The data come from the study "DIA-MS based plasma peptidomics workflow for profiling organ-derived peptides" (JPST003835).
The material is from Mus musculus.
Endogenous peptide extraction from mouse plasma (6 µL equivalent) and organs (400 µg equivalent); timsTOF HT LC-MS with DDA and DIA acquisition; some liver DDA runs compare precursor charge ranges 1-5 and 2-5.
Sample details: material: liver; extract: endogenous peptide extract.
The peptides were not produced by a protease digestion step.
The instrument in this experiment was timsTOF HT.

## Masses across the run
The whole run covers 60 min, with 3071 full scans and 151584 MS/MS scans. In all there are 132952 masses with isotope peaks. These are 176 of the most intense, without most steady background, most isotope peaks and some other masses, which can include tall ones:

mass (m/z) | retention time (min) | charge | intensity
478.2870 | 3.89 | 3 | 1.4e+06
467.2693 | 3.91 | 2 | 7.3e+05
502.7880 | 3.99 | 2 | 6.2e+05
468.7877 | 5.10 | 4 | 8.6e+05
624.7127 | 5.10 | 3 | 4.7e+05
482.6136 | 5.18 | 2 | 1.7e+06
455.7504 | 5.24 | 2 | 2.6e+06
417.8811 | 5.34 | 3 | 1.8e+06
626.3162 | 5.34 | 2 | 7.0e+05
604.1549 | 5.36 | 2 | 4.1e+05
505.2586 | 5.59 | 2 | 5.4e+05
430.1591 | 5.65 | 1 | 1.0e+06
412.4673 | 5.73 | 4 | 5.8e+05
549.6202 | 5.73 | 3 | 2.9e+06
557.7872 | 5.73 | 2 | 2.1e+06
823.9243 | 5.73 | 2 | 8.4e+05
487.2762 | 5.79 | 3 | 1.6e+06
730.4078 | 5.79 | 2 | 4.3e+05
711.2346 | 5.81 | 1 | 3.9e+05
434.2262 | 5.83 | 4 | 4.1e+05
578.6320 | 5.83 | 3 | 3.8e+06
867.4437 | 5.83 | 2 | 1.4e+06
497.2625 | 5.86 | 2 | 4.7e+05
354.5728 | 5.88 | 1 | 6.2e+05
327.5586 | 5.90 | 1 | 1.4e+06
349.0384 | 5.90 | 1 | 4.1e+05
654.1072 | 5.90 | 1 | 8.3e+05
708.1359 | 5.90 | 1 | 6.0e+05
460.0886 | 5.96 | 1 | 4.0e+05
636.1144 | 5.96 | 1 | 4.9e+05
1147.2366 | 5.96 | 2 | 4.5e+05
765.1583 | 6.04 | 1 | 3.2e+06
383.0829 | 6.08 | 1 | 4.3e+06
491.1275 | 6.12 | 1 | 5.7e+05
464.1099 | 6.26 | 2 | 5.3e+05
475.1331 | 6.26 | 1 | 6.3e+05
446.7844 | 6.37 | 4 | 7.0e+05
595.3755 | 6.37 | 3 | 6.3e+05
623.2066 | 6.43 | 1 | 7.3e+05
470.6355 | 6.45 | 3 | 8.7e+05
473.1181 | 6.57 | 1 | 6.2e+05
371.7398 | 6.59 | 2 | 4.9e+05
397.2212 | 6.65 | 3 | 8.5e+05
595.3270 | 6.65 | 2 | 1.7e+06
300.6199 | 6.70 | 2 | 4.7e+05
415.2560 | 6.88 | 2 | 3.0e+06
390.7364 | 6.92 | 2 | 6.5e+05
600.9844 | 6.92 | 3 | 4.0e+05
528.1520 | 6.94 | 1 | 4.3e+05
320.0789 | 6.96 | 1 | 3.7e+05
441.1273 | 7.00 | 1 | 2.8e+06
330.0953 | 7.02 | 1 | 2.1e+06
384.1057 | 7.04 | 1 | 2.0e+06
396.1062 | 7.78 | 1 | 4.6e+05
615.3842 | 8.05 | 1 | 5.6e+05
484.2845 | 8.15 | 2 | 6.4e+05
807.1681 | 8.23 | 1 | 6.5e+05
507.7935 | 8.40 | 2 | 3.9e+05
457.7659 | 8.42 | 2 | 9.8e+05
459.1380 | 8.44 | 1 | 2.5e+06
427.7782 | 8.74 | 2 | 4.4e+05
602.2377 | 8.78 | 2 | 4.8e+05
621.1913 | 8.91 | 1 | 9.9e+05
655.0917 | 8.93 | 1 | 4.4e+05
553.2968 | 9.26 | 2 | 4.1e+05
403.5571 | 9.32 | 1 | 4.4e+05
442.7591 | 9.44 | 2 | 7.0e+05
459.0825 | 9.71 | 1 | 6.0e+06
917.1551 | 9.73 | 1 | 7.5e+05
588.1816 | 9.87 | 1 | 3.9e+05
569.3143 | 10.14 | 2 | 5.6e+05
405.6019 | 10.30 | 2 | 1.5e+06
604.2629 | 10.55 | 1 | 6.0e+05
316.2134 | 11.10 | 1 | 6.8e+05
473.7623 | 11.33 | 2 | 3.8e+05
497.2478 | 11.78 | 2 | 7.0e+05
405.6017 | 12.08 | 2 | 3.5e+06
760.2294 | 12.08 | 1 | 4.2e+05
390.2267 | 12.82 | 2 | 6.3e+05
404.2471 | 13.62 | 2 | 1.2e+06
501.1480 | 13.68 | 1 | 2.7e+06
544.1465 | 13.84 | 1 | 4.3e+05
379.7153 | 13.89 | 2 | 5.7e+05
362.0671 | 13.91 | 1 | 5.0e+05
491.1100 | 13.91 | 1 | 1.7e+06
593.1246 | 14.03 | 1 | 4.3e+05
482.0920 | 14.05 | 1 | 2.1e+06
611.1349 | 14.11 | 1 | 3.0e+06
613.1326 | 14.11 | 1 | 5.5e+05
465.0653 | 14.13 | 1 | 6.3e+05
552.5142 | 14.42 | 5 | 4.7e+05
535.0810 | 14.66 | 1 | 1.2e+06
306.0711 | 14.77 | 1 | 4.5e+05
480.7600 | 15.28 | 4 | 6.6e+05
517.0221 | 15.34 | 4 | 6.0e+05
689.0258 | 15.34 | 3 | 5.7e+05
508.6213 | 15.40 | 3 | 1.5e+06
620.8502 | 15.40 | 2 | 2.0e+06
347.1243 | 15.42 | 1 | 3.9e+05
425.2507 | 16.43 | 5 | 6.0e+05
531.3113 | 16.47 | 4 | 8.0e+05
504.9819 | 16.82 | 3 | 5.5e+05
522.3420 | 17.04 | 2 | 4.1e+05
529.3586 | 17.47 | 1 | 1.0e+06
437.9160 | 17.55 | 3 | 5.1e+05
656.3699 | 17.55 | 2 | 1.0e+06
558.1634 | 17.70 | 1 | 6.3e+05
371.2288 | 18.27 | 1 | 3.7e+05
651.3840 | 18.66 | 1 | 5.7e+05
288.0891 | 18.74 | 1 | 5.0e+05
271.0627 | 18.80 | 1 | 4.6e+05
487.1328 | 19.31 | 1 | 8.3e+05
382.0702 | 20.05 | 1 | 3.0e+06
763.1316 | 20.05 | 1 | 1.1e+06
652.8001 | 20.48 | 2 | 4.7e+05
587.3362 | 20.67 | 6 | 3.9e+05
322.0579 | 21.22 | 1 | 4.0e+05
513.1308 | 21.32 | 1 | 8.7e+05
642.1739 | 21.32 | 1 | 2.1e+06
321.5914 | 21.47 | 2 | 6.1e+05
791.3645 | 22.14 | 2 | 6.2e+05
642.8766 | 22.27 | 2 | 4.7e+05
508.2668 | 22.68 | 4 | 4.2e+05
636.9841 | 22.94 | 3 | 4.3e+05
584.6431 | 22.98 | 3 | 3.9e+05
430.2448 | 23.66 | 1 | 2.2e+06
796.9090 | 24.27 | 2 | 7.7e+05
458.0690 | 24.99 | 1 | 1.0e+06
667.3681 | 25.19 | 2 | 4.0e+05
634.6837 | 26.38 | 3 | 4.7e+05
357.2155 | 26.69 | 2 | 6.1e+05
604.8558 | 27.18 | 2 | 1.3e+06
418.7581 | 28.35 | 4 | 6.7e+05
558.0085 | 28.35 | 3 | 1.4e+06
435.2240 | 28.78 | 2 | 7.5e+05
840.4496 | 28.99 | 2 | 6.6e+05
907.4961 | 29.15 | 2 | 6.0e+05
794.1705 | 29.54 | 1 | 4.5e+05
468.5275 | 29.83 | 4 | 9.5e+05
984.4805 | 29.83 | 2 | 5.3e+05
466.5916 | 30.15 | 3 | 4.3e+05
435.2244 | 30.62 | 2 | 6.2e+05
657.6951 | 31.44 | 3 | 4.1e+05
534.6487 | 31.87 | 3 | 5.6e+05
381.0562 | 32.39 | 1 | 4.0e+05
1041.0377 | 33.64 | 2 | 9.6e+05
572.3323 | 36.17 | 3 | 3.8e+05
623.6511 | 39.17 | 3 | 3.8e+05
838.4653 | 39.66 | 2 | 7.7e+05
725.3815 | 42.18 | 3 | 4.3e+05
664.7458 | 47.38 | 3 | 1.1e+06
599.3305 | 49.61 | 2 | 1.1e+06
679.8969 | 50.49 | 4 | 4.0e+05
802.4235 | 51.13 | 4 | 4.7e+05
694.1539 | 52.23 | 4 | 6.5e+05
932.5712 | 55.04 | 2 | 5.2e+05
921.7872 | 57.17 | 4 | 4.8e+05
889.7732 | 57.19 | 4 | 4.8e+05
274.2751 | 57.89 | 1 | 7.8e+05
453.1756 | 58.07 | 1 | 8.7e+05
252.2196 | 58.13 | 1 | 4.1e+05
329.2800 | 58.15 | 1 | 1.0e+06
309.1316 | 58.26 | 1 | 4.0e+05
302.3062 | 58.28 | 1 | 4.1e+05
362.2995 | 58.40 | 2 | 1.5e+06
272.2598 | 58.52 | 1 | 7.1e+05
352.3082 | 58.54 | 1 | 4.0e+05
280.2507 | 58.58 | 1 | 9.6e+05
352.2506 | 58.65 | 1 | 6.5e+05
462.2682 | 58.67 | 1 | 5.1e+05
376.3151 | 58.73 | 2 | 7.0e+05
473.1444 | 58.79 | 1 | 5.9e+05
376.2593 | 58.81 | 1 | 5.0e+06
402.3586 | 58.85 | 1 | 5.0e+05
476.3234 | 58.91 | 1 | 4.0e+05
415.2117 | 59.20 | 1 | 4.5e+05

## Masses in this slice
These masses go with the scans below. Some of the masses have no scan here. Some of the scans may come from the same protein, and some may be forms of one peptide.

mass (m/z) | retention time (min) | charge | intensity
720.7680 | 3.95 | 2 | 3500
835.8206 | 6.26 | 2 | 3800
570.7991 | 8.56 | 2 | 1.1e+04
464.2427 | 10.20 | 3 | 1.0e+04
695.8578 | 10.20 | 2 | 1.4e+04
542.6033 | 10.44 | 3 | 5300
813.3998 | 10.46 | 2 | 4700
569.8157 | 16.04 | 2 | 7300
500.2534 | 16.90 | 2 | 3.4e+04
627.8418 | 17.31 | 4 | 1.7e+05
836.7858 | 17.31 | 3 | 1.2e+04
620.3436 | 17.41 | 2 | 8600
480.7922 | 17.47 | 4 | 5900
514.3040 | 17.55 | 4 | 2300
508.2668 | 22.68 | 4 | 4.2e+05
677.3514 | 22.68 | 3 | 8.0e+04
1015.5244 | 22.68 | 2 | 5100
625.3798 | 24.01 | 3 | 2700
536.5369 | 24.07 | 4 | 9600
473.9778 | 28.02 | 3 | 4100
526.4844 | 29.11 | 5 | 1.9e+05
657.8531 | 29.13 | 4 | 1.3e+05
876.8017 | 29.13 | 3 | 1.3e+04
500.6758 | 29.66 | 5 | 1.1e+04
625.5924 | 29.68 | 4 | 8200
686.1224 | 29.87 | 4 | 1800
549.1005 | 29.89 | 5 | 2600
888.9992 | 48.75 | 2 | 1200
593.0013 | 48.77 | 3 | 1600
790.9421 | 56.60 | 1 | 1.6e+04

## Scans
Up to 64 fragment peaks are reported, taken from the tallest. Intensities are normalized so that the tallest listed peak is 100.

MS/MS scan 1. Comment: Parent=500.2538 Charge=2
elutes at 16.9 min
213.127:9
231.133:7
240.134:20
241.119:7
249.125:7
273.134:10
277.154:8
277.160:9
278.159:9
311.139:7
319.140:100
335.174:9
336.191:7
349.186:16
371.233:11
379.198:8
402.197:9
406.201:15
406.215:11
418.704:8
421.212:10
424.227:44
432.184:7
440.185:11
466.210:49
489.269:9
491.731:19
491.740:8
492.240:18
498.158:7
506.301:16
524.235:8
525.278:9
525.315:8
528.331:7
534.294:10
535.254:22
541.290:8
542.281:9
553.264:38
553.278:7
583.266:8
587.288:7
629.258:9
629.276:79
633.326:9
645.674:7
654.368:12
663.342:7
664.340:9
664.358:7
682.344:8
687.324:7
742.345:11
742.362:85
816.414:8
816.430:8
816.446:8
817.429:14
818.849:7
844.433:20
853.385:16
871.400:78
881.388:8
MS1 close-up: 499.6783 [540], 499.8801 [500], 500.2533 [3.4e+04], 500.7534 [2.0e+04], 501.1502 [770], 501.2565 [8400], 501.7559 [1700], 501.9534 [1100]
Putative peptide: KELYFYH - highly likely, 90%
Assignments:
| m/z | ion |
|---|---|
| 319.140 | y2 |
| 742.362 | y5 |
| 629.276 | y4 |
| 871.400 | y6 |
| 466.210 | y3 |
| 424.227 | int(LYF) |
| 553.264 | int(ELYF) |
| 240.134 | b2-H2O |
| 844.433 | b6 |
| 853.385 | y6-H2O |
| 506.301 | a4 |
| 406.201 | int(ELY) |
| 371.233 | b3 |
| 534.294 | b4 |
| 664.340 | b5-NH3 |
| 491.740 | parent-NH3^2 |
| 816.430 | a6 |
| 277.154 | int(LY) |
| 241.119 | b2-NH3 |
| 663.342 | b5-H2O |
| 311.139 | int(YF) |
| 587.288 | int(LYFY) |

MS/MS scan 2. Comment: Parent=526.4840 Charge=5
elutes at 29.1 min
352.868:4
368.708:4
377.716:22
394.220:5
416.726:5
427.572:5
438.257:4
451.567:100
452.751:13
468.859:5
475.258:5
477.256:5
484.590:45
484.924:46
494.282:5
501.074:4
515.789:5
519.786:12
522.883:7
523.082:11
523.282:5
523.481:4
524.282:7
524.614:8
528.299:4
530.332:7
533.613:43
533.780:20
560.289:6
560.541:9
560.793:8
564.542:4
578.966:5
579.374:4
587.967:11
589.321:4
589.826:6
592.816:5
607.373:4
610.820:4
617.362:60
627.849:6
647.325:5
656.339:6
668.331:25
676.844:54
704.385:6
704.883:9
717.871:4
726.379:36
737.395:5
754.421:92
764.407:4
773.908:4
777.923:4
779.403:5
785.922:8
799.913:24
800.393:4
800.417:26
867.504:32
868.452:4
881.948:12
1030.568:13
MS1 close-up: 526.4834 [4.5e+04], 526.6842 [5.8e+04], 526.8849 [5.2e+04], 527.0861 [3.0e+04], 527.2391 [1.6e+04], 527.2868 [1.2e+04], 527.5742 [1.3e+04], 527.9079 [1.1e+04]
Putative peptide: RRPPGREAYPGDVFYLHSRLLE - highly likely, 90%
Protein: ATP synthase F(1) complex subunit alpha, mitochondrial (Atp5f1a, Q03265)
Assignments:
| m/z | ion |
|---|---|
| 451.567 | b12^3 |
| 754.421 | y6 |
| 617.362 | y5 |
| 676.844 | b12^2 |
| 484.924 | b13^3 isotope |
| 484.590 | b13^3 |
| 533.613 | b14^3 |
| 726.379 | b13^2 |
| 867.504 | y7 |
| 800.417 | b14^2 isotope |
| 668.331 | b12-NH3^2 |
| 799.913 | b14^2 |
| 377.716 | y6^2 |
| 533.780 | b9-NH3^2 |
| 1030.568 | y8 |
| 881.948 | y15-NH3^2 |
| 587.967 | b15^3 |
| 523.082 | parent-NH3^5 |
| 530.332 | y4 |
| 522.883 | parent-H2O^5 |
| 523.282 | parent-NH3^5 isotope |
| 737.395 | y6-NH3 |
| 394.220 | b10^3 |
| 416.726 | b7-NH3^2 |
| 494.282 | int(LHSR) |
| 515.789 | y8^2 |
| 764.407 | y13-H2O^2 |
| 368.708 | y6-H2O^2 |
| 717.871 | b13-NH3^2 |
| 610.820 | b11-NH3^2 |
| 589.321 | y9^2 |
| 523.481 | parent-NH3^5 2nd isotope |

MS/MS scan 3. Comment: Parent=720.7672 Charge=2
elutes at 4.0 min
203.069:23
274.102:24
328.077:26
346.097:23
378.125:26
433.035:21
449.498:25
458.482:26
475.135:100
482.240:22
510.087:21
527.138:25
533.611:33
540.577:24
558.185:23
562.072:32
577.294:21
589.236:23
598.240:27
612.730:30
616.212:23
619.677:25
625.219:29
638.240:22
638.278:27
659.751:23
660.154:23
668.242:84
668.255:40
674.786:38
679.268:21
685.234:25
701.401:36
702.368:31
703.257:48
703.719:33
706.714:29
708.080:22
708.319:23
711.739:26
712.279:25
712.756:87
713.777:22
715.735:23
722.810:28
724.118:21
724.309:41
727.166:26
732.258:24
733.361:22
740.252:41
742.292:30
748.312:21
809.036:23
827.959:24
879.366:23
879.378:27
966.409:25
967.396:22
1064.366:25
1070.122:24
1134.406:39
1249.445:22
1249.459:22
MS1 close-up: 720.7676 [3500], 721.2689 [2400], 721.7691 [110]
Putative peptide: DDDESDEKEANSS - highly likely, 90%
Protein: NFU1 iron-sulfur cluster scaffold homolog, mitochondrial (Nfu1, Q9QZ23)
Assignments:
| m/z | ion |
|---|---|
| 475.135 | b4 |
| 668.242 | b12^2 |
| 1134.406 | b10 |
| 328.077 | b3-H2O |
| 966.409 | y9 |
| 203.069 | a2 |
| 879.366 | y8 |
| 616.212 | b11-NH3^2 |

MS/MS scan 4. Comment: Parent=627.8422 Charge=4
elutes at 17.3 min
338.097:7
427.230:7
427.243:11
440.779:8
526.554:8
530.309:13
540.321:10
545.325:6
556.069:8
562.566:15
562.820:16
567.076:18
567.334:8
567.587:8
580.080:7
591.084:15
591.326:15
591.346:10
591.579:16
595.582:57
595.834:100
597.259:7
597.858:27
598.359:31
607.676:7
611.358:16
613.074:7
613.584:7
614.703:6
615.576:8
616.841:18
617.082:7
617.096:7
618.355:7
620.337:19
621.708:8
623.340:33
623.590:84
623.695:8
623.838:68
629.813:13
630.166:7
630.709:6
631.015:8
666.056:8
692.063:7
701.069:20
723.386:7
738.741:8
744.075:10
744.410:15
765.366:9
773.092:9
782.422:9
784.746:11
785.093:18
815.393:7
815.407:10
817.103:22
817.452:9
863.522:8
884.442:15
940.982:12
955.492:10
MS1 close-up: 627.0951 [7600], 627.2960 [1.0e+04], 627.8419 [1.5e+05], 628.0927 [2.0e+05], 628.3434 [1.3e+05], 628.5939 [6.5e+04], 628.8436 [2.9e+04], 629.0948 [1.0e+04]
Putative peptide: RAAQLAIRVTNPNARLRSEENE - highly likely, 90%
Protein: Large ribosomal subunit protein eL32 (Rpl32, P62911)
Assignments:
| m/z | ion |
|---|---|
| 623.590 | parent-NH3^4 |
| 623.838 | parent-NH3^4 isotope |
| 623.340 | parent-H2O^4 |
| 598.359 | b11^2 isotope |
| 597.858 | b11^2 |
| 611.358 | b6 |
| 884.442 | y15-NH3^2 |
| 940.982 | y16-NH3^2 |
| 427.243 | b4 |
| 784.746 | y21^3 |
| 540.321 | b5 |
| 765.366 | y13^2 |
| 440.779 | b8^2 |
| 863.522 | b8-NH3 |

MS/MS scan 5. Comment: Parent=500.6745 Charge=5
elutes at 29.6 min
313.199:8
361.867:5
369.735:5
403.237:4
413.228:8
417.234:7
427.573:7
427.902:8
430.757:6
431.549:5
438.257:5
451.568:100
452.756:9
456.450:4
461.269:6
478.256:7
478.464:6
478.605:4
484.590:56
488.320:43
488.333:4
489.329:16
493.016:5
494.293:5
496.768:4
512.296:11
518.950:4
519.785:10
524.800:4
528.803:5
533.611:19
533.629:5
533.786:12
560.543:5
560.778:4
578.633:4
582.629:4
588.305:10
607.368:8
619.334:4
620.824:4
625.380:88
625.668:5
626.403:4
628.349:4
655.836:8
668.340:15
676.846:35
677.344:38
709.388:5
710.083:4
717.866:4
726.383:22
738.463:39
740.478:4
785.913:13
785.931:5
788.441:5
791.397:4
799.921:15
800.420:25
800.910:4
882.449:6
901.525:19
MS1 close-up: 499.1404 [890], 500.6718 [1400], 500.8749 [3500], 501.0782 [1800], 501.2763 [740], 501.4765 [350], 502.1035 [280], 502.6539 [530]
Relative to scan 2, the neutral mass is about 129.05 Da lighter. The peaks in common include that scan's b12^2, b12^3, b13^2, b13^3, b14^2 and b14^3. Shifted by that mass, divided by the ion's charge: that scan's y5 to 488.320 (y4 here), y6 to 625.380 (y5 here), y7 to 738.463 (y6 here), y8 to 901.525 (y7 here), y9^2 to 524.800 (y8^2 here).
Putative peptide: RRPPGREAYPGDVFYLHSRLL - highly likely, 90%
Protein: ATP synthase F(1) complex subunit alpha, mitochondrial (Atp5f1a, Q03265)
Assignments:
| m/z | ion |
|---|---|
| 451.568 | b12^3 |
| 625.380 | y5 |
| 484.590 | b13^3 |
| 488.320 | y4 |
| 738.463 | y6 |
| 677.344 | b12^2 isotope |
| 676.846 | b12^2 |
| 800.420 | b14^2 isotope |
| 726.383 | b13^2 |
| 533.611 | b14^3 |
| 901.525 | y7 |
| 668.340 | b12-NH3^2 |
| 799.921 | b14^2 |
| 533.786 | b9-NH3^2 |
| 413.228 | b11^3 |
| 607.368 | y5-H2O |
| 625.668 | b16^3 |
| 369.735 | y6^2 |
| 361.867 | b9^3 |
| 524.800 | y8^2 |
| 791.397 | b14-NH3^2 |
| 619.334 | b11^2 |
| 717.866 | b13-NH3^2 |

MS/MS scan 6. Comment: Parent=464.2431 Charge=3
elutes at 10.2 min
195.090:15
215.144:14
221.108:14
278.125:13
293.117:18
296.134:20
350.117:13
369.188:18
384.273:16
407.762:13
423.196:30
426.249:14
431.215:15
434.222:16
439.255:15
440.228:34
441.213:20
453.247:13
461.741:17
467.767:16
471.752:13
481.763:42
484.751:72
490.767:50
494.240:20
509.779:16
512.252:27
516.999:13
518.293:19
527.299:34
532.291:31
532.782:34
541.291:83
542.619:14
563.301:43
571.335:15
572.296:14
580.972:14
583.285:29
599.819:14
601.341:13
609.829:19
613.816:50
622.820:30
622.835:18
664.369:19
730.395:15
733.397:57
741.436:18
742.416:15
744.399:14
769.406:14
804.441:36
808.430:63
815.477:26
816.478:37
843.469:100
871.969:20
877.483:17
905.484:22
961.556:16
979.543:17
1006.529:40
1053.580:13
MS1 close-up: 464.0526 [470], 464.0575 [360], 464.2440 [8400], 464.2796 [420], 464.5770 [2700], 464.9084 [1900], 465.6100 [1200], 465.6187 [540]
Putative peptide: THTTAASARALYQ - almost certain, 99%
Protein: Phenylalanine--tRNA ligase alpha subunit (Farsa, Q8C0C7)
Assignments:
| m/z | ion |
|---|---|
| 541.291 | b11^2 |
| 484.751 | b10^2 |
| 808.430 | y7 |
| 613.816 | b12-H2O^2 |
| 532.782 | b11-NH3^2 |
| 440.228 | b9-H2O^2 |
| 532.291 | b11-H2O^2 |
| 423.196 | b4-H2O |
| 622.820 | b12^2 |
| 583.285 | b6 |
| 512.252 | b5 |
| 441.213 | b4 |
| 494.240 | b5-H2O |
| 293.117 | y2-NH3 |
| 221.108 | b4^2 |

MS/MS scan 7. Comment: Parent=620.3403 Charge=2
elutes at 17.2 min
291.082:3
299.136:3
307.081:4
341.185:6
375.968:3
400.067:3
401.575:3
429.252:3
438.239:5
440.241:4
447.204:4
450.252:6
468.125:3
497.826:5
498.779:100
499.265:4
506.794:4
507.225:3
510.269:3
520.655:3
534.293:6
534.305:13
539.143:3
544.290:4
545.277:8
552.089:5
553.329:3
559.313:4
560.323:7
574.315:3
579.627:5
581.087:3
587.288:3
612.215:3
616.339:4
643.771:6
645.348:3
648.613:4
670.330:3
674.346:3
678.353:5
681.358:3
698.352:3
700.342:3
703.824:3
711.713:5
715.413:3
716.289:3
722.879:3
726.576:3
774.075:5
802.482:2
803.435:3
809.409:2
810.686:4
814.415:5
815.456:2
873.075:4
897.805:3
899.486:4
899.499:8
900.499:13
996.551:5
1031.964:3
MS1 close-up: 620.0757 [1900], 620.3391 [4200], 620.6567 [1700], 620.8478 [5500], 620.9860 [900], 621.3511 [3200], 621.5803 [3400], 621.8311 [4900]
Putative peptide: TAAPPSGVPSSIR - almost certain, 98%
Protein: Diphosphoinositol polyphosphate phosphohydrolase 2 (Nudt4, Q8R2U6)
Assignments:
| m/z | ion |
|---|---|
| 498.779 | y10^2 |
| 899.499 | y9 |
| 534.293 | y11^2 |
| 341.185 | b4 |
| 450.252 | y9^2 |
| 996.551 | y10 |
| 438.239 | b5 |
| 681.358 | b8 |
| 715.413 | y7 |

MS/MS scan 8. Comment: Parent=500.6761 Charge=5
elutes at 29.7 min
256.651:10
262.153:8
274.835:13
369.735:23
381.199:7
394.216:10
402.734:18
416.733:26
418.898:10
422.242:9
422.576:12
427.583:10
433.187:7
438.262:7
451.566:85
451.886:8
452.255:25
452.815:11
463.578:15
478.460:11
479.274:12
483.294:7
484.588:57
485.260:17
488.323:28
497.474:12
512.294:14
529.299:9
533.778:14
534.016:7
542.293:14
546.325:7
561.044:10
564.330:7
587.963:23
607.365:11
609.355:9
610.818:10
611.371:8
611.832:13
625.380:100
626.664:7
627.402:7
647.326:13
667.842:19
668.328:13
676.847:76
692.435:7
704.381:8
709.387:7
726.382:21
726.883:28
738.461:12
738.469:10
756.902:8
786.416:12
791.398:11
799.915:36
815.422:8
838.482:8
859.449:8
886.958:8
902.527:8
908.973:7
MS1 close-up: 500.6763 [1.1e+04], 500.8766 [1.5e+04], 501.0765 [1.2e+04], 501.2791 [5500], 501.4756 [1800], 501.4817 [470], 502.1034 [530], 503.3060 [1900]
The same precursor as scan 5 and at about the same time. The peaks in common include scan 5's b12^3, b13^2, b13^3, b14^2, y4, y5, y6 and y6^2.
Putative peptide: RRPPGREAYPGDVFYLHSRLL - highly likely, 90%
Protein: ATP synthase F(1) complex subunit alpha, mitochondrial (Atp5f1a, Q03265)
Assignments:
| m/z | ion |
|---|---|
| 625.380 | y5 |
| 451.566 | b12^3 |
| 676.847 | b12^2 |
| 484.588 | b13^3 |
| 799.915 | b14^2 |
| 726.883 | b13^2 isotope |
| 488.323 | y4 |
| 416.733 | b7-NH3^2 |
| 452.255 | b8-NH3^2 |
| 587.963 | b15^3 |
| 369.735 | y6^2 |
| 726.382 | b13^2 |
| 667.842 | b12-H2O^2 |
| 533.778 | b9-NH3^2 |
| 542.293 | b9^2 |
| 668.328 | b12-NH3^2 |
| 738.461 | y6 |
| 791.398 | b14-NH3^2 |
| 607.365 | y5-H2O |
| 610.818 | b11-NH3^2 |
| 394.216 | b10^3 |
| 564.330 | b5 |
| 546.325 | b5-H2O |
| 381.199 | int(HSR) |

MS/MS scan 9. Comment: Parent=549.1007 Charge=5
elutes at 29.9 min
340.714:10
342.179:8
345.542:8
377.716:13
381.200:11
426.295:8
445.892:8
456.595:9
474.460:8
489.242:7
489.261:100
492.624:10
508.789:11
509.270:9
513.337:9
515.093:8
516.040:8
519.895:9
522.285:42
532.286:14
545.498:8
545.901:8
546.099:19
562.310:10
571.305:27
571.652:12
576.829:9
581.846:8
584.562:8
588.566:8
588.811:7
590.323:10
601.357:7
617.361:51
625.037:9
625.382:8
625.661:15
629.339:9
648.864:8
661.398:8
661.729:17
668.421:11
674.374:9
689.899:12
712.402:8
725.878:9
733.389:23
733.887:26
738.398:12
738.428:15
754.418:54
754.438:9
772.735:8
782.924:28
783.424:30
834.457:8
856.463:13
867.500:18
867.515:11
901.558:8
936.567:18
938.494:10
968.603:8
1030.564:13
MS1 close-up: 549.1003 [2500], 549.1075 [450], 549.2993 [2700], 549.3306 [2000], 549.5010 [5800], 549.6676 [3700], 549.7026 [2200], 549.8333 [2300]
Compared with scan 2, this peptide measures about 113.08 Da heavier. Recurring here: that scan's y5, y6, y6^2, y7 and y8. Shifted by that mass, divided by the ion's charge: scan 2's b12^2 to 733.389 (b13^2 here), b12^3 to 489.261 (b13^3 here), b13^2 to 782.924 (b14^2 here), b13^3 to 522.285 (b14^3 here), b14^2 to 856.463 (b15^2 here).
Putative peptide: LRRPPGREAYPGDVFYLHSRLLE - highly likely, 90%
Protein: ATP synthase F(1) complex subunit alpha, mitochondrial (Atp5f1a, Q03265)
Assignments:
| m/z | ion |
|---|---|
| 489.261 | b13^3 |
| 754.418 | y6 |
| 617.361 | y5 |
| 522.285 | b14^3 |
| 783.424 | b14^2 isotope |
| 782.924 | b14^2 |
| 571.305 | b15^3 |
| 733.887 | b13^2 isotope |
| 733.389 | b13^2 |
| 867.500 | y7 |
| 625.661 | b16^3 |
| 377.716 | y6^2 |
| 856.463 | b15^2 |
| 1030.564 | y8 |
| 508.789 | b9-NH3^2 |
| 381.200 | int(HSR) |
| 590.323 | b10-NH3^2 |
| 772.735 | y20^3 |
| 545.498 | parent-H2O^5 |
| 426.295 | b3 |

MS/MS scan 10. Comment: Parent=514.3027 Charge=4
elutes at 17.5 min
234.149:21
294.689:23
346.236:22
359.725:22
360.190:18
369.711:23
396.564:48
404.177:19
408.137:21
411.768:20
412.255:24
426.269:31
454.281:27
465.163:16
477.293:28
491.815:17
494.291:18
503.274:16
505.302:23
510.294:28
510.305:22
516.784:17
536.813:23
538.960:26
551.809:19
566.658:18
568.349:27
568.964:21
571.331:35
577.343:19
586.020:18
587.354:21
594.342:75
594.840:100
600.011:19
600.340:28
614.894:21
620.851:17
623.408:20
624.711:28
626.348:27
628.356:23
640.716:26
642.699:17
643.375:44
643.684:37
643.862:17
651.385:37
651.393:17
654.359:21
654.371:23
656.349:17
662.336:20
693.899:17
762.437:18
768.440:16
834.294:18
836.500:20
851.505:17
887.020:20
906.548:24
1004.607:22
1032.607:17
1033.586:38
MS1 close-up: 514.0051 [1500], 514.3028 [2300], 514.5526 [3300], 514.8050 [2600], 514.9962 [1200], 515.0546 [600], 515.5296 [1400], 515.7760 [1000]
Putative peptide: KKTKHMLPSGFRKFLVH - highly likely, 90%
Protein: Large ribosomal subunit protein eL32 (Rpl32, P62911)
Assignments:
| m/z | ion |
|---|---|
| 594.840 | y10^2 isotope |
| 594.342 | y10^2 |
| 396.564 | y10^3 |
| 1033.586 | b9-H2O |
| 536.813 | y9-H2O^2 |
| 628.356 | b11^2 |
| 623.408 | b5 |
| 600.011 | y15^3 |
| 642.699 | y16^3 |

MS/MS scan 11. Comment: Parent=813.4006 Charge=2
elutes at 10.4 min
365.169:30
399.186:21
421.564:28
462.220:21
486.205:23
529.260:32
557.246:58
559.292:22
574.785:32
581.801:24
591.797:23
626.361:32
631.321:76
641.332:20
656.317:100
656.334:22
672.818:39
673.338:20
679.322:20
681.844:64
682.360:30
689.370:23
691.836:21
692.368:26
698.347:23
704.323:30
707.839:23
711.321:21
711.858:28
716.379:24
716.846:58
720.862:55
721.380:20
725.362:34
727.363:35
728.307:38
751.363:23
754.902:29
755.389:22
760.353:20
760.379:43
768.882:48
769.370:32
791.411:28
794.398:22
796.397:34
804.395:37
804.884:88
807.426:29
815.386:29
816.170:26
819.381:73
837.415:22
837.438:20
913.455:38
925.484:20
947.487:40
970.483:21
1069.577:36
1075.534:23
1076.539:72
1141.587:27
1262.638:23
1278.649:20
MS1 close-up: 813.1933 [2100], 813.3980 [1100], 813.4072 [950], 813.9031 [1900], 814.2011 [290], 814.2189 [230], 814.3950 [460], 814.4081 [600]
Putative peptide: NAYHAVYKQSVTSSA - almost certain, 99%
Protein: Nck-associated protein 1 (Nckap1, P28660)
Assignments:
| m/z | ion |
|---|---|
| 656.317 | b6 |
| 804.884 | parent-NH3^2 |
| 631.321 | b11^2 |
| 819.381 | b7 |
| 681.844 | b12^2 |
| 716.846 | b13-NH3^2 |
| 557.246 | b5 |
| 720.862 | y13^2 |
| 768.882 | b14^2 |
| 947.487 | b8 |
| 804.395 | parent-H2O^2 |
| 725.362 | b13^2 |
| 529.260 | b9-H2O^2 |
| 365.169 | y4 |
| 807.426 | y8 |
| 711.858 | y13-H2O^2 |
| 486.205 | b4 |
| 1075.534 | b9 |
| 970.483 | y9 |
| 673.338 | b12-NH3^2 |
| 679.322 | y7 |
| 760.353 | b14-NH3^2 |

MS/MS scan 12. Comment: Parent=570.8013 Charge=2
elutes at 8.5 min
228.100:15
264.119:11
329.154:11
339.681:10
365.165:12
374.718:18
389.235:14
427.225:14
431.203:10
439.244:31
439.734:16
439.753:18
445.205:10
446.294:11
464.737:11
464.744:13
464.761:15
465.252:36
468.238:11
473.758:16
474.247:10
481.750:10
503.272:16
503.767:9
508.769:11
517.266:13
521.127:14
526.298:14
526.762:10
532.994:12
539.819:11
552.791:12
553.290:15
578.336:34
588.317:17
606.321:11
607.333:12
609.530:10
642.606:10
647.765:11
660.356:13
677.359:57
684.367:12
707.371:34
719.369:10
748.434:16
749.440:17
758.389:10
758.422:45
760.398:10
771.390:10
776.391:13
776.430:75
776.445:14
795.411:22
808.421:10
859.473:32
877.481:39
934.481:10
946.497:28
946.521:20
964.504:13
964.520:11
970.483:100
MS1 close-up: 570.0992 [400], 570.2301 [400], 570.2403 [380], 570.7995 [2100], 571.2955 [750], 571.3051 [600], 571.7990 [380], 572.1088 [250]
Against scan 11, this peptide measures about 485.20 Da lighter. The peaks in common include that scan's y4 and y9. Moved by the same mass, divided by the ion's charge: scan 11's b12^2 to 439.244 (b8^2 here).
Putative peptide: AVYKQSVTSSA - almost certain, 99%
Protein: Nck-associated protein 1 (Nckap1, P28660)
Assignments:
| m/z | ion |
|---|---|
| 970.483 | y9 |
| 776.430 | b7 |
| 677.359 | b6 |
| 758.422 | b7-H2O |
| 877.481 | b8 |
| 859.473 | b8-H2O |
| 439.244 | b8^2 |
| 946.497 | b9-H2O |
| 473.758 | b9-H2O^2 |
| 748.434 | a7 |
| 517.266 | b10-H2O^2 |
| 964.504 | b9 |
| 365.165 | y4 |
| 264.119 | y3 |
| 526.762 | y10-NH3^2 |
| 474.247 | b9-NH3^2 |

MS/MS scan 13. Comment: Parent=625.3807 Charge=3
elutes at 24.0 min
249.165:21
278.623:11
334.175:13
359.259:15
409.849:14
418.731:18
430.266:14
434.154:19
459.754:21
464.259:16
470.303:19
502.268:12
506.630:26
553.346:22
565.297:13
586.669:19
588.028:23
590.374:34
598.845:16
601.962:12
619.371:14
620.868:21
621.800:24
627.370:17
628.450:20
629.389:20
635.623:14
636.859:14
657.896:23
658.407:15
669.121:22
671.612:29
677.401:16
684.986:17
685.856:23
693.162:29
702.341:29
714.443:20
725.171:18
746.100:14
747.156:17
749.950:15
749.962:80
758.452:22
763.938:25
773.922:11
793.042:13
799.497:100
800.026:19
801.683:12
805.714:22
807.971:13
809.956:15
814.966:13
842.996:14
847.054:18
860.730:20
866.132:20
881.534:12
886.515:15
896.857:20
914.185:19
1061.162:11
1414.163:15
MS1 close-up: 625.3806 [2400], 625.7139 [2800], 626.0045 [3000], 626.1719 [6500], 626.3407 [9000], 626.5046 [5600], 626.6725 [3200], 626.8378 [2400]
Putative peptide: IYVAIGQKRSTVAQLVK - highly likely, 90%
Protein: ATP synthase F(1) complex subunit alpha, mitochondrial (Atp5f1a, Q03265)
Assignments:
| m/z | ion |
|---|---|
| 799.497 | y15^2 |
| 749.962 | y14^2 |
| 657.896 | y12^2 |
| 714.443 | y13^2 |
| 629.389 | y11^2 |
| 470.303 | y4-NH3 |

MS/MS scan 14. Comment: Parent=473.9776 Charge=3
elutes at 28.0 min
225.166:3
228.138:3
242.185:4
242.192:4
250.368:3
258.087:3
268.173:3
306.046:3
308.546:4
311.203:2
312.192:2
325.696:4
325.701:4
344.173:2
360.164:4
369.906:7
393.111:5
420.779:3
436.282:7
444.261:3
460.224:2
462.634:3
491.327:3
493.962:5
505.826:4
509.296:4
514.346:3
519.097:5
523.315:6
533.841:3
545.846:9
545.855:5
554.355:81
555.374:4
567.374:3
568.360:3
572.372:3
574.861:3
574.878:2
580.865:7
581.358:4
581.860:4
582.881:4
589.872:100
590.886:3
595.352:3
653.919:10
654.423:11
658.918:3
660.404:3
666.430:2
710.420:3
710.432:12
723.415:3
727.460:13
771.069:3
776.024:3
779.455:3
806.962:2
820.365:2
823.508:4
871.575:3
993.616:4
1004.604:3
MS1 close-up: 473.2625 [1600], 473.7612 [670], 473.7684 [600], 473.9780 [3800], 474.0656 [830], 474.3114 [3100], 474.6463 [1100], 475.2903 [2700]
Putative peptide: LKAPGIIPRISVR - almost certain, 99%
Protein: ATP synthase F(1) complex subunit alpha, mitochondrial (Atp5f1a, Q03265)
Assignments:
| m/z | ion |
|---|---|
| 589.872 | y11^2 |
| 554.355 | y10^2 |
| 727.460 | y6 |
| 710.432 | y6-NH3 |
| 654.423 | y12^2 isotope |
| 653.919 | y12^2 |
| 545.846 | y10-NH3^2 |
| 436.282 | y12^3 |
| 369.906 | y10^3 |
| 580.865 | y11-H2O^2 |
| 993.616 | y9-NH3 |
| 823.508 | y7-NH3 |
| 505.826 | y9^2 |
| 242.185 | b2 |
| 581.860 | y11-NH3^2 isotope |
| 581.358 | y11-NH3^2 |
| 420.779 | y7^2 |

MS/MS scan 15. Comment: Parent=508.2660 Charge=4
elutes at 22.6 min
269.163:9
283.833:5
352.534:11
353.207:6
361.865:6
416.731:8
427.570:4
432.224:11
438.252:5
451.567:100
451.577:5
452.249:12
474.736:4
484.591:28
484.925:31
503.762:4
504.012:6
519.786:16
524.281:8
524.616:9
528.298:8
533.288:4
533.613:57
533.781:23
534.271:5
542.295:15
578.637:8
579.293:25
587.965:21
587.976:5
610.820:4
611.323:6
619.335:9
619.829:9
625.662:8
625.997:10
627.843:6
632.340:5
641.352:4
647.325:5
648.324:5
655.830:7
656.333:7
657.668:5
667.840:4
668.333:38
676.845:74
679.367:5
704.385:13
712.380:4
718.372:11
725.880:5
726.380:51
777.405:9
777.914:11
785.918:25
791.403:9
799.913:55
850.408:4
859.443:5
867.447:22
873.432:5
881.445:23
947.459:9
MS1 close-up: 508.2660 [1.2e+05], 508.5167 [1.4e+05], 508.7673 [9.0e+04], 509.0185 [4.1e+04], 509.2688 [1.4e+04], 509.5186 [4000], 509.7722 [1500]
Against scan 5, this peptide measures about 469.30 Da lighter. The peaks in common include scan 5's b11^2, b12^2, b12^3, b13^2, b13^3, b14^2, b14^3 and b16^3. Shifted by that mass: that scan's y6 to 269.163 (y2 here), y7 to 432.224 (y3 here).
Putative peptide: RRPPGREAYPGDVFYLH - almost certain, 99%
Protein: ATP synthase F(1) complex subunit alpha, mitochondrial (Atp5f1a, Q03265)
Assignments:
| m/z | ion |
|---|---|
| 451.567 | b12^3 |
| 676.845 | b12^2 |
| 533.613 | b14^3 |
| 799.913 | b14^2 |
| 726.380 | b13^2 |
| 668.333 | b12-NH3^2 |
| 484.925 | b13^3 isotope |
| 484.591 | b13^3 |
| 579.293 | y4 |
| 533.781 | b9-NH3^2 |
| 881.445 | b15^2 |
| 587.965 | b15^3 |
| 542.295 | b9^2 |
| 452.249 | b8-NH3^2 |
| 432.224 | y3 |
| 625.997 | b16^3 isotope |
| 791.403 | b14-NH3^2 |
| 619.335 | b11^2 |
| 947.459 | y8 |
| 269.163 | y2 |
| 416.731 | b7-NH3^2 |
| 625.662 | b16^3 |
| 361.865 | b9^3 |
| 611.323 | b11-NH3^2 isotope |
| 504.012 | parent-NH3^4 |
| 283.833 | b7^3 |
| 503.762 | parent-H2O^4 |
| 610.820 | b11-NH3^2 |
| 533.288 | b9-H2O^2 |
| 850.408 | y7 |
| 667.840 | b12-H2O^2 |

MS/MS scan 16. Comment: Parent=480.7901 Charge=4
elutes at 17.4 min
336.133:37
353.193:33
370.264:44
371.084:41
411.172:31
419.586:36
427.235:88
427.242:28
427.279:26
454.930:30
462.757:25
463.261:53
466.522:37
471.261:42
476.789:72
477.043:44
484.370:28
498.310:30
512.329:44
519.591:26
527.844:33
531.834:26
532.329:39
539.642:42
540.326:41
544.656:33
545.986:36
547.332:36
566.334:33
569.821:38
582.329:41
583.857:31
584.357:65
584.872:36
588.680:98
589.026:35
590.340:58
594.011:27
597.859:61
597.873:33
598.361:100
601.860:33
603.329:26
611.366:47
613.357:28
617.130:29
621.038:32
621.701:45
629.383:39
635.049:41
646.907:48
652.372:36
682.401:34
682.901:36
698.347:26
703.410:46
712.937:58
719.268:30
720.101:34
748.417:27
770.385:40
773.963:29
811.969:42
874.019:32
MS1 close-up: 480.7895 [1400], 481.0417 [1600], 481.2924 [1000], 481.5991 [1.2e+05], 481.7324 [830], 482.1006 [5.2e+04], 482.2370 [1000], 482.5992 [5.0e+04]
Against scan 4, this peptide measures about 588.21 Da lighter. Recurring here: scan 4's b4, b5, b6 and b11^2. Shifted by that mass, divided by the ion's charge: scan 4's y13^2 to 471.261 (y8^2 here), y21^3 to 588.680 (y16^3 here).
Putative peptide: RAAQLAIRVTNPNARLR - almost certain, 99%
Protein: Large ribosomal subunit protein eL32 (Rpl32, P62911)
Assignments:
| m/z | ion |
|---|---|
| 588.680 | y16^3 |
| 597.859 | b11^2 |
| 590.340 | y10-NH3^2 |
| 611.366 | b6 |
| 703.410 | b13^2 |
| 512.329 | a5 |
| 471.261 | y8^2 |
| 540.326 | b5 |
| 532.329 | b10-NH3^2 |
| 629.383 | y5 |
| 682.901 | y12-NH3^2 isotope |
| 682.401 | y12-NH3^2 |
| 874.019 | y16-NH3^2 |
| 498.310 | y4-NH3 |
| 427.242 | b4 |
| 531.834 | b10-H2O^2 |
| 427.279 | y3-NH3 |
| 462.757 | y8-NH3^2 |

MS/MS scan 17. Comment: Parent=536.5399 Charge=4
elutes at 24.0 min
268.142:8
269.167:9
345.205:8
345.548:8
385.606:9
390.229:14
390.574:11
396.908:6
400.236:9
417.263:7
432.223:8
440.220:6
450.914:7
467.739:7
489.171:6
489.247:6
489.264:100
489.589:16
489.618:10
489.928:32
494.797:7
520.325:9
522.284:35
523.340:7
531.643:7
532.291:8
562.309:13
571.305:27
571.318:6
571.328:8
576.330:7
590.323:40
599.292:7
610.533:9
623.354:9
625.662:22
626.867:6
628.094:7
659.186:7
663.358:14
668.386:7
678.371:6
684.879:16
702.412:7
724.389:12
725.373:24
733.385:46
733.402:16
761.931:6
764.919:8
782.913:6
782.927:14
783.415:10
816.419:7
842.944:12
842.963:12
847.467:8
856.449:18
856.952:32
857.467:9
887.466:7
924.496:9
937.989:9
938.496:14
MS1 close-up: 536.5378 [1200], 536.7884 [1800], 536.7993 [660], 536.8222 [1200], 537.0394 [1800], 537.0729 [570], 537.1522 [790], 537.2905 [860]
Compared with scan 15, the neutral mass is about 113.10 Da heavier. The peaks in common include scan 15's y3. Shifted by that mass, divided by the ion's charge: that scan's b12^2 to 733.385 (b13^2 here), b12^3 to 489.264 (b13^3 here), b13^2 to 782.927 (b14^2 here), b13^3 to 522.284 (b14^3 here), b14^2 to 856.449 (b15^2 here).
Putative peptide: LRRPPGREAYPGDVFYLH - almost certain, 99%
Protein: ATP synthase F(1) complex subunit alpha, mitochondrial (Atp5f1a, Q03265)
Assignments:
| m/z | ion |
|---|---|
| 489.264 | b13^3 |
| 733.385 | b13^2 |
| 590.323 | b10-NH3^2 |
| 522.284 | b14^3 |
| 856.952 | b15^2 isotope |
| 571.305 | b15^3 |
| 625.662 | b16^3 |
| 856.449 | b15^2 |
| 782.927 | b14^2 |
| 663.358 | b17^3 |
| 938.496 | b16^2 isotope |
| 724.389 | b13-H2O^2 |
| 937.989 | b16^2 |
| 345.205 | b9^3 |
| 432.223 | y3 |
| 450.914 | b12^3 |
| 523.340 | b4 |
| 417.263 | b7^2 |
| 678.371 | y5 |

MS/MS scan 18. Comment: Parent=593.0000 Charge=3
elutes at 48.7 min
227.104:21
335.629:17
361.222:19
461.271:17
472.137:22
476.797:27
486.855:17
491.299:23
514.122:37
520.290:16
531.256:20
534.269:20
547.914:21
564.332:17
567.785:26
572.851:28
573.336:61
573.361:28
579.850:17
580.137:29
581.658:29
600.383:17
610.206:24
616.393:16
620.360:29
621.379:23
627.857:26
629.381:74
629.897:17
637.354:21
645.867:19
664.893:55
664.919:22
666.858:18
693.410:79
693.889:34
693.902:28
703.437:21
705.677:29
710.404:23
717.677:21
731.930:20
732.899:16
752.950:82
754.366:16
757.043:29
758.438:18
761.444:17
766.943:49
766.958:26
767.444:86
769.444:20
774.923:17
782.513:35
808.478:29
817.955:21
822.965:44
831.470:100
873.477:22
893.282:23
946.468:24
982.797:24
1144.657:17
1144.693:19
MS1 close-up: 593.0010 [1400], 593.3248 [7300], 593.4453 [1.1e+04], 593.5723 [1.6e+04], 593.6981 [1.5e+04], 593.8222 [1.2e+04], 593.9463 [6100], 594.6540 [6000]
Putative peptide: AKLKEIVTNFLAGFEP - almost certain, 99%
Protein: ATP synthase F(1) complex subunit alpha, mitochondrial (Atp5f1a, Q03265)
Assignments:
| m/z | ion |
|---|---|
| 831.470 | b15^2 |
| 767.444 | b14^2 isotope |
| 693.410 | b13^2 |
| 629.381 | b11^2 |
| 664.893 | b12^2 |
| 766.943 | b14^2 |
| 822.965 | b15-NH3^2 |
| 782.513 | b7 |
| 572.851 | b10^2 |
| 227.104 | y2-H2O |
| 758.438 | b14-NH3^2 |
| 564.332 | b10-NH3^2 |
| 1144.657 | b10 |
| 732.899 | y13^2 |

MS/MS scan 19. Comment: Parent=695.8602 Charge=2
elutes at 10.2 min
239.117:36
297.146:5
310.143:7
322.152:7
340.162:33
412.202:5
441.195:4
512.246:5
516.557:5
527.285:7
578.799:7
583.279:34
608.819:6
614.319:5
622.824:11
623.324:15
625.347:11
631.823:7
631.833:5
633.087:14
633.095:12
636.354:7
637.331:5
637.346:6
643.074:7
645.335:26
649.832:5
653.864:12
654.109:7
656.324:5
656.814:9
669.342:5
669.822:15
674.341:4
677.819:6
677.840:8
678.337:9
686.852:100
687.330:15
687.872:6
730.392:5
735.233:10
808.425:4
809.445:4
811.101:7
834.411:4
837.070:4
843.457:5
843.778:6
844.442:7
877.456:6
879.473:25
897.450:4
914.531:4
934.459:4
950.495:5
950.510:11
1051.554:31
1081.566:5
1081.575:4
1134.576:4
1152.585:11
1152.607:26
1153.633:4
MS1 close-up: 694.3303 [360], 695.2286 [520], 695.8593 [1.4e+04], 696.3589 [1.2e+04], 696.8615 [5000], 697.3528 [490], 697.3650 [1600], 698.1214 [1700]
The same neutral mass as scan 6, in a different charge state and at about the same time. Shared peaks include that scan's b5, b6, b12^2 and y7.
Putative peptide: THTTAASARALYQ - almost certain, 99%
Protein: Phenylalanine--tRNA ligase alpha subunit (Farsa, Q8C0C7)
Assignments:
| m/z | ion |
|---|---|
| 686.852 | parent-H2O^2 |
| 239.117 | b2 |
| 583.279 | b6 |
| 340.162 | b3 |
| 1051.554 | y10 |
| 1152.607 | y11 |
| 645.335 | y12^2 |
| 879.473 | y8 |
| 623.324 | b12^2 isotope |
| 950.510 | y9 |
| 622.824 | b12^2 |
| 322.152 | b3-H2O |
| 310.143 | y2 |
| 614.319 | b12-NH3^2 |
| 512.246 | b5 |
| 950.495 | b10-H2O |
| 1081.575 | b11 |
| 808.425 | y7 |
| 1134.576 | y11-H2O |
| 897.450 | b9 |

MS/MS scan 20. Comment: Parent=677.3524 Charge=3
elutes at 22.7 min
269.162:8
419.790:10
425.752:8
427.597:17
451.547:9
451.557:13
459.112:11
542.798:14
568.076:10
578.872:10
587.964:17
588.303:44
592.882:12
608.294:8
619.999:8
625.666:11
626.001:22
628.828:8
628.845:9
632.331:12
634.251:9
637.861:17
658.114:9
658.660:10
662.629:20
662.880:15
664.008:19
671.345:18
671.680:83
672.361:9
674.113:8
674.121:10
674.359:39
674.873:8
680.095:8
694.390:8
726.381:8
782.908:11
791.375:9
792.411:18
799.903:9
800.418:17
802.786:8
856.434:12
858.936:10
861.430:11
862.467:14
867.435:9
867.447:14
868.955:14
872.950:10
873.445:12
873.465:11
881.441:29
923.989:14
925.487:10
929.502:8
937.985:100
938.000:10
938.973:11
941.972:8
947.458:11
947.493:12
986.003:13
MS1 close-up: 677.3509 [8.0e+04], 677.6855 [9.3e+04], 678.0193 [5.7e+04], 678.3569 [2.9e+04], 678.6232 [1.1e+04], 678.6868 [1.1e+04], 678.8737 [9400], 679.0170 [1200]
Same neutral mass as scan 15, at another charge and at about the same time. Shared peaks include that scan's b13^2, b14^2, b15^2, y2 and y8.
Putative peptide: RRPPGREAYPGDVFYLH - highly likely, 90%
Protein: ATP synthase F(1) complex subunit alpha, mitochondrial (Atp5f1a, Q03265)
Assignments:
| m/z | ion |
|---|---|
| 937.985 | b16^2 |
| 671.680 | parent-NH3^3 |
| 881.441 | b15^2 |
| 671.345 | parent-H2O^3 |
| 947.458 | y8 |
| 799.903 | b14^2 |
| 726.381 | b13^2 |
| 269.162 | y2 |

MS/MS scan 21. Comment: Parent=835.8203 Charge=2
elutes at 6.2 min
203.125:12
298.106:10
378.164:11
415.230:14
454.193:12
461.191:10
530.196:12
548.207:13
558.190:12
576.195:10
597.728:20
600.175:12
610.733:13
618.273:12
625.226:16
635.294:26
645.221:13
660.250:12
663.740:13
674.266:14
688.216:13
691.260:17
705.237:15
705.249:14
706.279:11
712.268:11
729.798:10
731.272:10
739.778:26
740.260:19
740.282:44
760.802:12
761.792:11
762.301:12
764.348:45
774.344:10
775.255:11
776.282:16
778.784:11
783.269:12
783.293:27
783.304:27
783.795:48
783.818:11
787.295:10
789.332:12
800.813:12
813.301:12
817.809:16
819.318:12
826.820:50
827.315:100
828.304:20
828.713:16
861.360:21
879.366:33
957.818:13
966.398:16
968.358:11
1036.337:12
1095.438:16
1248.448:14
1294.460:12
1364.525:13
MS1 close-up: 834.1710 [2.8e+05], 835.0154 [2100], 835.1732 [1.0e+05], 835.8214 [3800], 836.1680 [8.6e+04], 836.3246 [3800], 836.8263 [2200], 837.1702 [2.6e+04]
Against scan 3, this peptide measures about 230.11 Da heavier. Shared peaks include that scan's y8 and y9. Shifted by that mass, divided by the ion's charge: that scan's b4 to 705.237 (b6 here), b10 to 1364.525 (b12 here), b12^2 to 783.304 (b14^2 here).
Putative peptide: VMDDDESDEKEANSS - almost certain, 99%
Protein: NFU1 iron-sulfur cluster scaffold homolog, mitochondrial (Nfu1, Q9QZ23)
Assignments:
| m/z | ion |
|---|---|
| 827.315 | parent-NH3^2 |
| 826.820 | parent-H2O^2 |
| 764.348 | y7 |
| 740.282 | b13^2 isotope |
| 879.366 | y8 |
| 783.304 | b14^2 |
| 635.294 | y6 |
| 739.778 | b13^2 |
| 861.360 | y8-H2O |
| 966.398 | y9 |
| 1095.438 | y10 |
| 705.237 | b6 |
| 1364.525 | b12 |
| 203.125 | a2 |
| 1036.337 | b9 |
| 618.273 | y6-NH3 |
| 558.190 | b5-H2O |
| 378.164 | y4 |
| 731.272 | b13-NH3^2 |
| 576.195 | b5 |

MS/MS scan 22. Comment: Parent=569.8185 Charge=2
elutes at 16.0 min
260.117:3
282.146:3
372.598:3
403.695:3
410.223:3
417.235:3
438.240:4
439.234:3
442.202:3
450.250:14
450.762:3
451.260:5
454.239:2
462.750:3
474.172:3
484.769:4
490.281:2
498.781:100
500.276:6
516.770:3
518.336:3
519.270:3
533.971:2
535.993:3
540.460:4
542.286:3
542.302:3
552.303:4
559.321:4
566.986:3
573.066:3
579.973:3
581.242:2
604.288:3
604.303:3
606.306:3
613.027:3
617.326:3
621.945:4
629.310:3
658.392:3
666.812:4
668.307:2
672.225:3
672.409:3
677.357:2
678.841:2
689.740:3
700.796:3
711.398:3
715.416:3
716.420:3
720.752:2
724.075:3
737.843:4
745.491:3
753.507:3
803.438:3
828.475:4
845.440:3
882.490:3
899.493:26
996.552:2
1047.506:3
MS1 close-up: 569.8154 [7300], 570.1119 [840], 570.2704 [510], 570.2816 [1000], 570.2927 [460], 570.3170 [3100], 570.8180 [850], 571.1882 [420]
Compared with scan 7, this peptide measures about 101.04 Da lighter. Shared peaks include scan 7's y7, y9, y9^2, y10 and y10^2.
Putative peptide: AAPPSGVPSSIR - almost certain, 99%
Protein: Diphosphoinositol polyphosphate phosphohydrolase 2 (Nudt4, Q8R2U6)
Assignments:
| m/z | ion |
|---|---|
| 498.781 | y10^2 |
| 899.493 | y9 |
| 450.250 | y9^2 |
| 438.240 | int(PPSGV) |
| 559.321 | y5 |
| 542.286 | y5-NH3 |
| 658.392 | y6 |
| 715.416 | y7 |
| 282.146 | int(PPS) |
| 677.357 | b8 |
| 996.552 | y10 |

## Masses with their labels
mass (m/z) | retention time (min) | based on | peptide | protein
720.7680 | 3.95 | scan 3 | DDDESDEKEANSS | Nfu1
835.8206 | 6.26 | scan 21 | VMDDDESDEKEANSS | Nfu1
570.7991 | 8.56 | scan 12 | AVYKQSVTSSA | Nckap1
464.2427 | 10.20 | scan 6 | THTTAASARALYQ | Farsa
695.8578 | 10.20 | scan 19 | THTTAASARALYQ | Farsa
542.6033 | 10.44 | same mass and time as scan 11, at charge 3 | NAYHAVYKQSVTSSA | Nckap1
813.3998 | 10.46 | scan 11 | NAYHAVYKQSVTSSA | Nckap1
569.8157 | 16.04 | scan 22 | AAPPSGVPSSIR | Nudt4
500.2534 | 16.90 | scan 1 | KELYFYH | -
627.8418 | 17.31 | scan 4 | RAAQLAIRVTNPNARLRSEENE | Rpl32
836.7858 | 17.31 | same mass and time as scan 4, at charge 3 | RAAQLAIRVTNPNARLRSEENE | Rpl32
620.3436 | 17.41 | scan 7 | TAAPPSGVPSSIR | Nudt4
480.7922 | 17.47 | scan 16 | RAAQLAIRVTNPNARLR | Rpl32
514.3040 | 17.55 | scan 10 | KKTKHMLPSGFRKFLVH | Rpl32
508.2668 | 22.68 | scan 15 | RRPPGREAYPGDVFYLH | Atp5f1a
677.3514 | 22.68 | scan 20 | RRPPGREAYPGDVFYLH | Atp5f1a
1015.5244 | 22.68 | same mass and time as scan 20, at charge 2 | RRPPGREAYPGDVFYLH | Atp5f1a
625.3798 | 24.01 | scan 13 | IYVAIGQKRSTVAQLVK | Atp5f1a
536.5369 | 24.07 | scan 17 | LRRPPGREAYPGDVFYLH | Atp5f1a
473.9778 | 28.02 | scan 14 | LKAPGIIPRISVR | Atp5f1a
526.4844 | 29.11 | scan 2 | RRPPGREAYPGDVFYLHSRLLE | Atp5f1a
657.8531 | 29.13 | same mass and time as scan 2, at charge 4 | RRPPGREAYPGDVFYLHSRLLE | Atp5f1a
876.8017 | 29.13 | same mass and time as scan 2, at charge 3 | RRPPGREAYPGDVFYLHSRLLE | Atp5f1a
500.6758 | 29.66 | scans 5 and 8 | RRPPGREAYPGDVFYLHSRLL | Atp5f1a
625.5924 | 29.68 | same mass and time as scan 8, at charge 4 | RRPPGREAYPGDVFYLHSRLL | Atp5f1a
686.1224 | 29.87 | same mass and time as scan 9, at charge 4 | LRRPPGREAYPGDVFYLHSRLLE | Atp5f1a
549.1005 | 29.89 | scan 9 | LRRPPGREAYPGDVFYLHSRLLE | Atp5f1a
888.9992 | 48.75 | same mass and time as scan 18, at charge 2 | AKLKEIVTNFLAGFEP | Atp5f1a
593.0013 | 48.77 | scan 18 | AKLKEIVTNFLAGFEP | Atp5f1a
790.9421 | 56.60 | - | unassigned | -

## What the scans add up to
- Scans 2, 5, 8, 9, 13, 14, 15, 17, 18 and 20: 8 peptides of ATP synthase F(1) complex subunit alpha, mitochondrial (Atp5f1a, Q03265). These scans cover residues 174-186, 245-261, 328-350 and 538-553 of its 553 residues.
- Scans 3 and 21: 2 peptides of NFU1 iron-sulfur cluster scaffold homolog, mitochondrial (Nfu1, Q9QZ23). These scans cover residues 241-255 of its 255 residues.
- Scans 4, 10 and 16: 3 peptides of Large ribosomal subunit protein eL32 (Rpl32, P62911). These scans cover residues 64-80 and 114-135 of its 135 residues.
- Scans 7 and 22: 2 peptides of Diphosphoinositol polyphosphate phosphohydrolase 2 (Nudt4, Q8R2U6). These scans cover residues 167-179 of its 179 residues.
- Scans 11 and 12: 2 peptides of Nck-associated protein 1 (Nckap1, P28660). These scans cover residues 1114-1128 of its 1128 residues.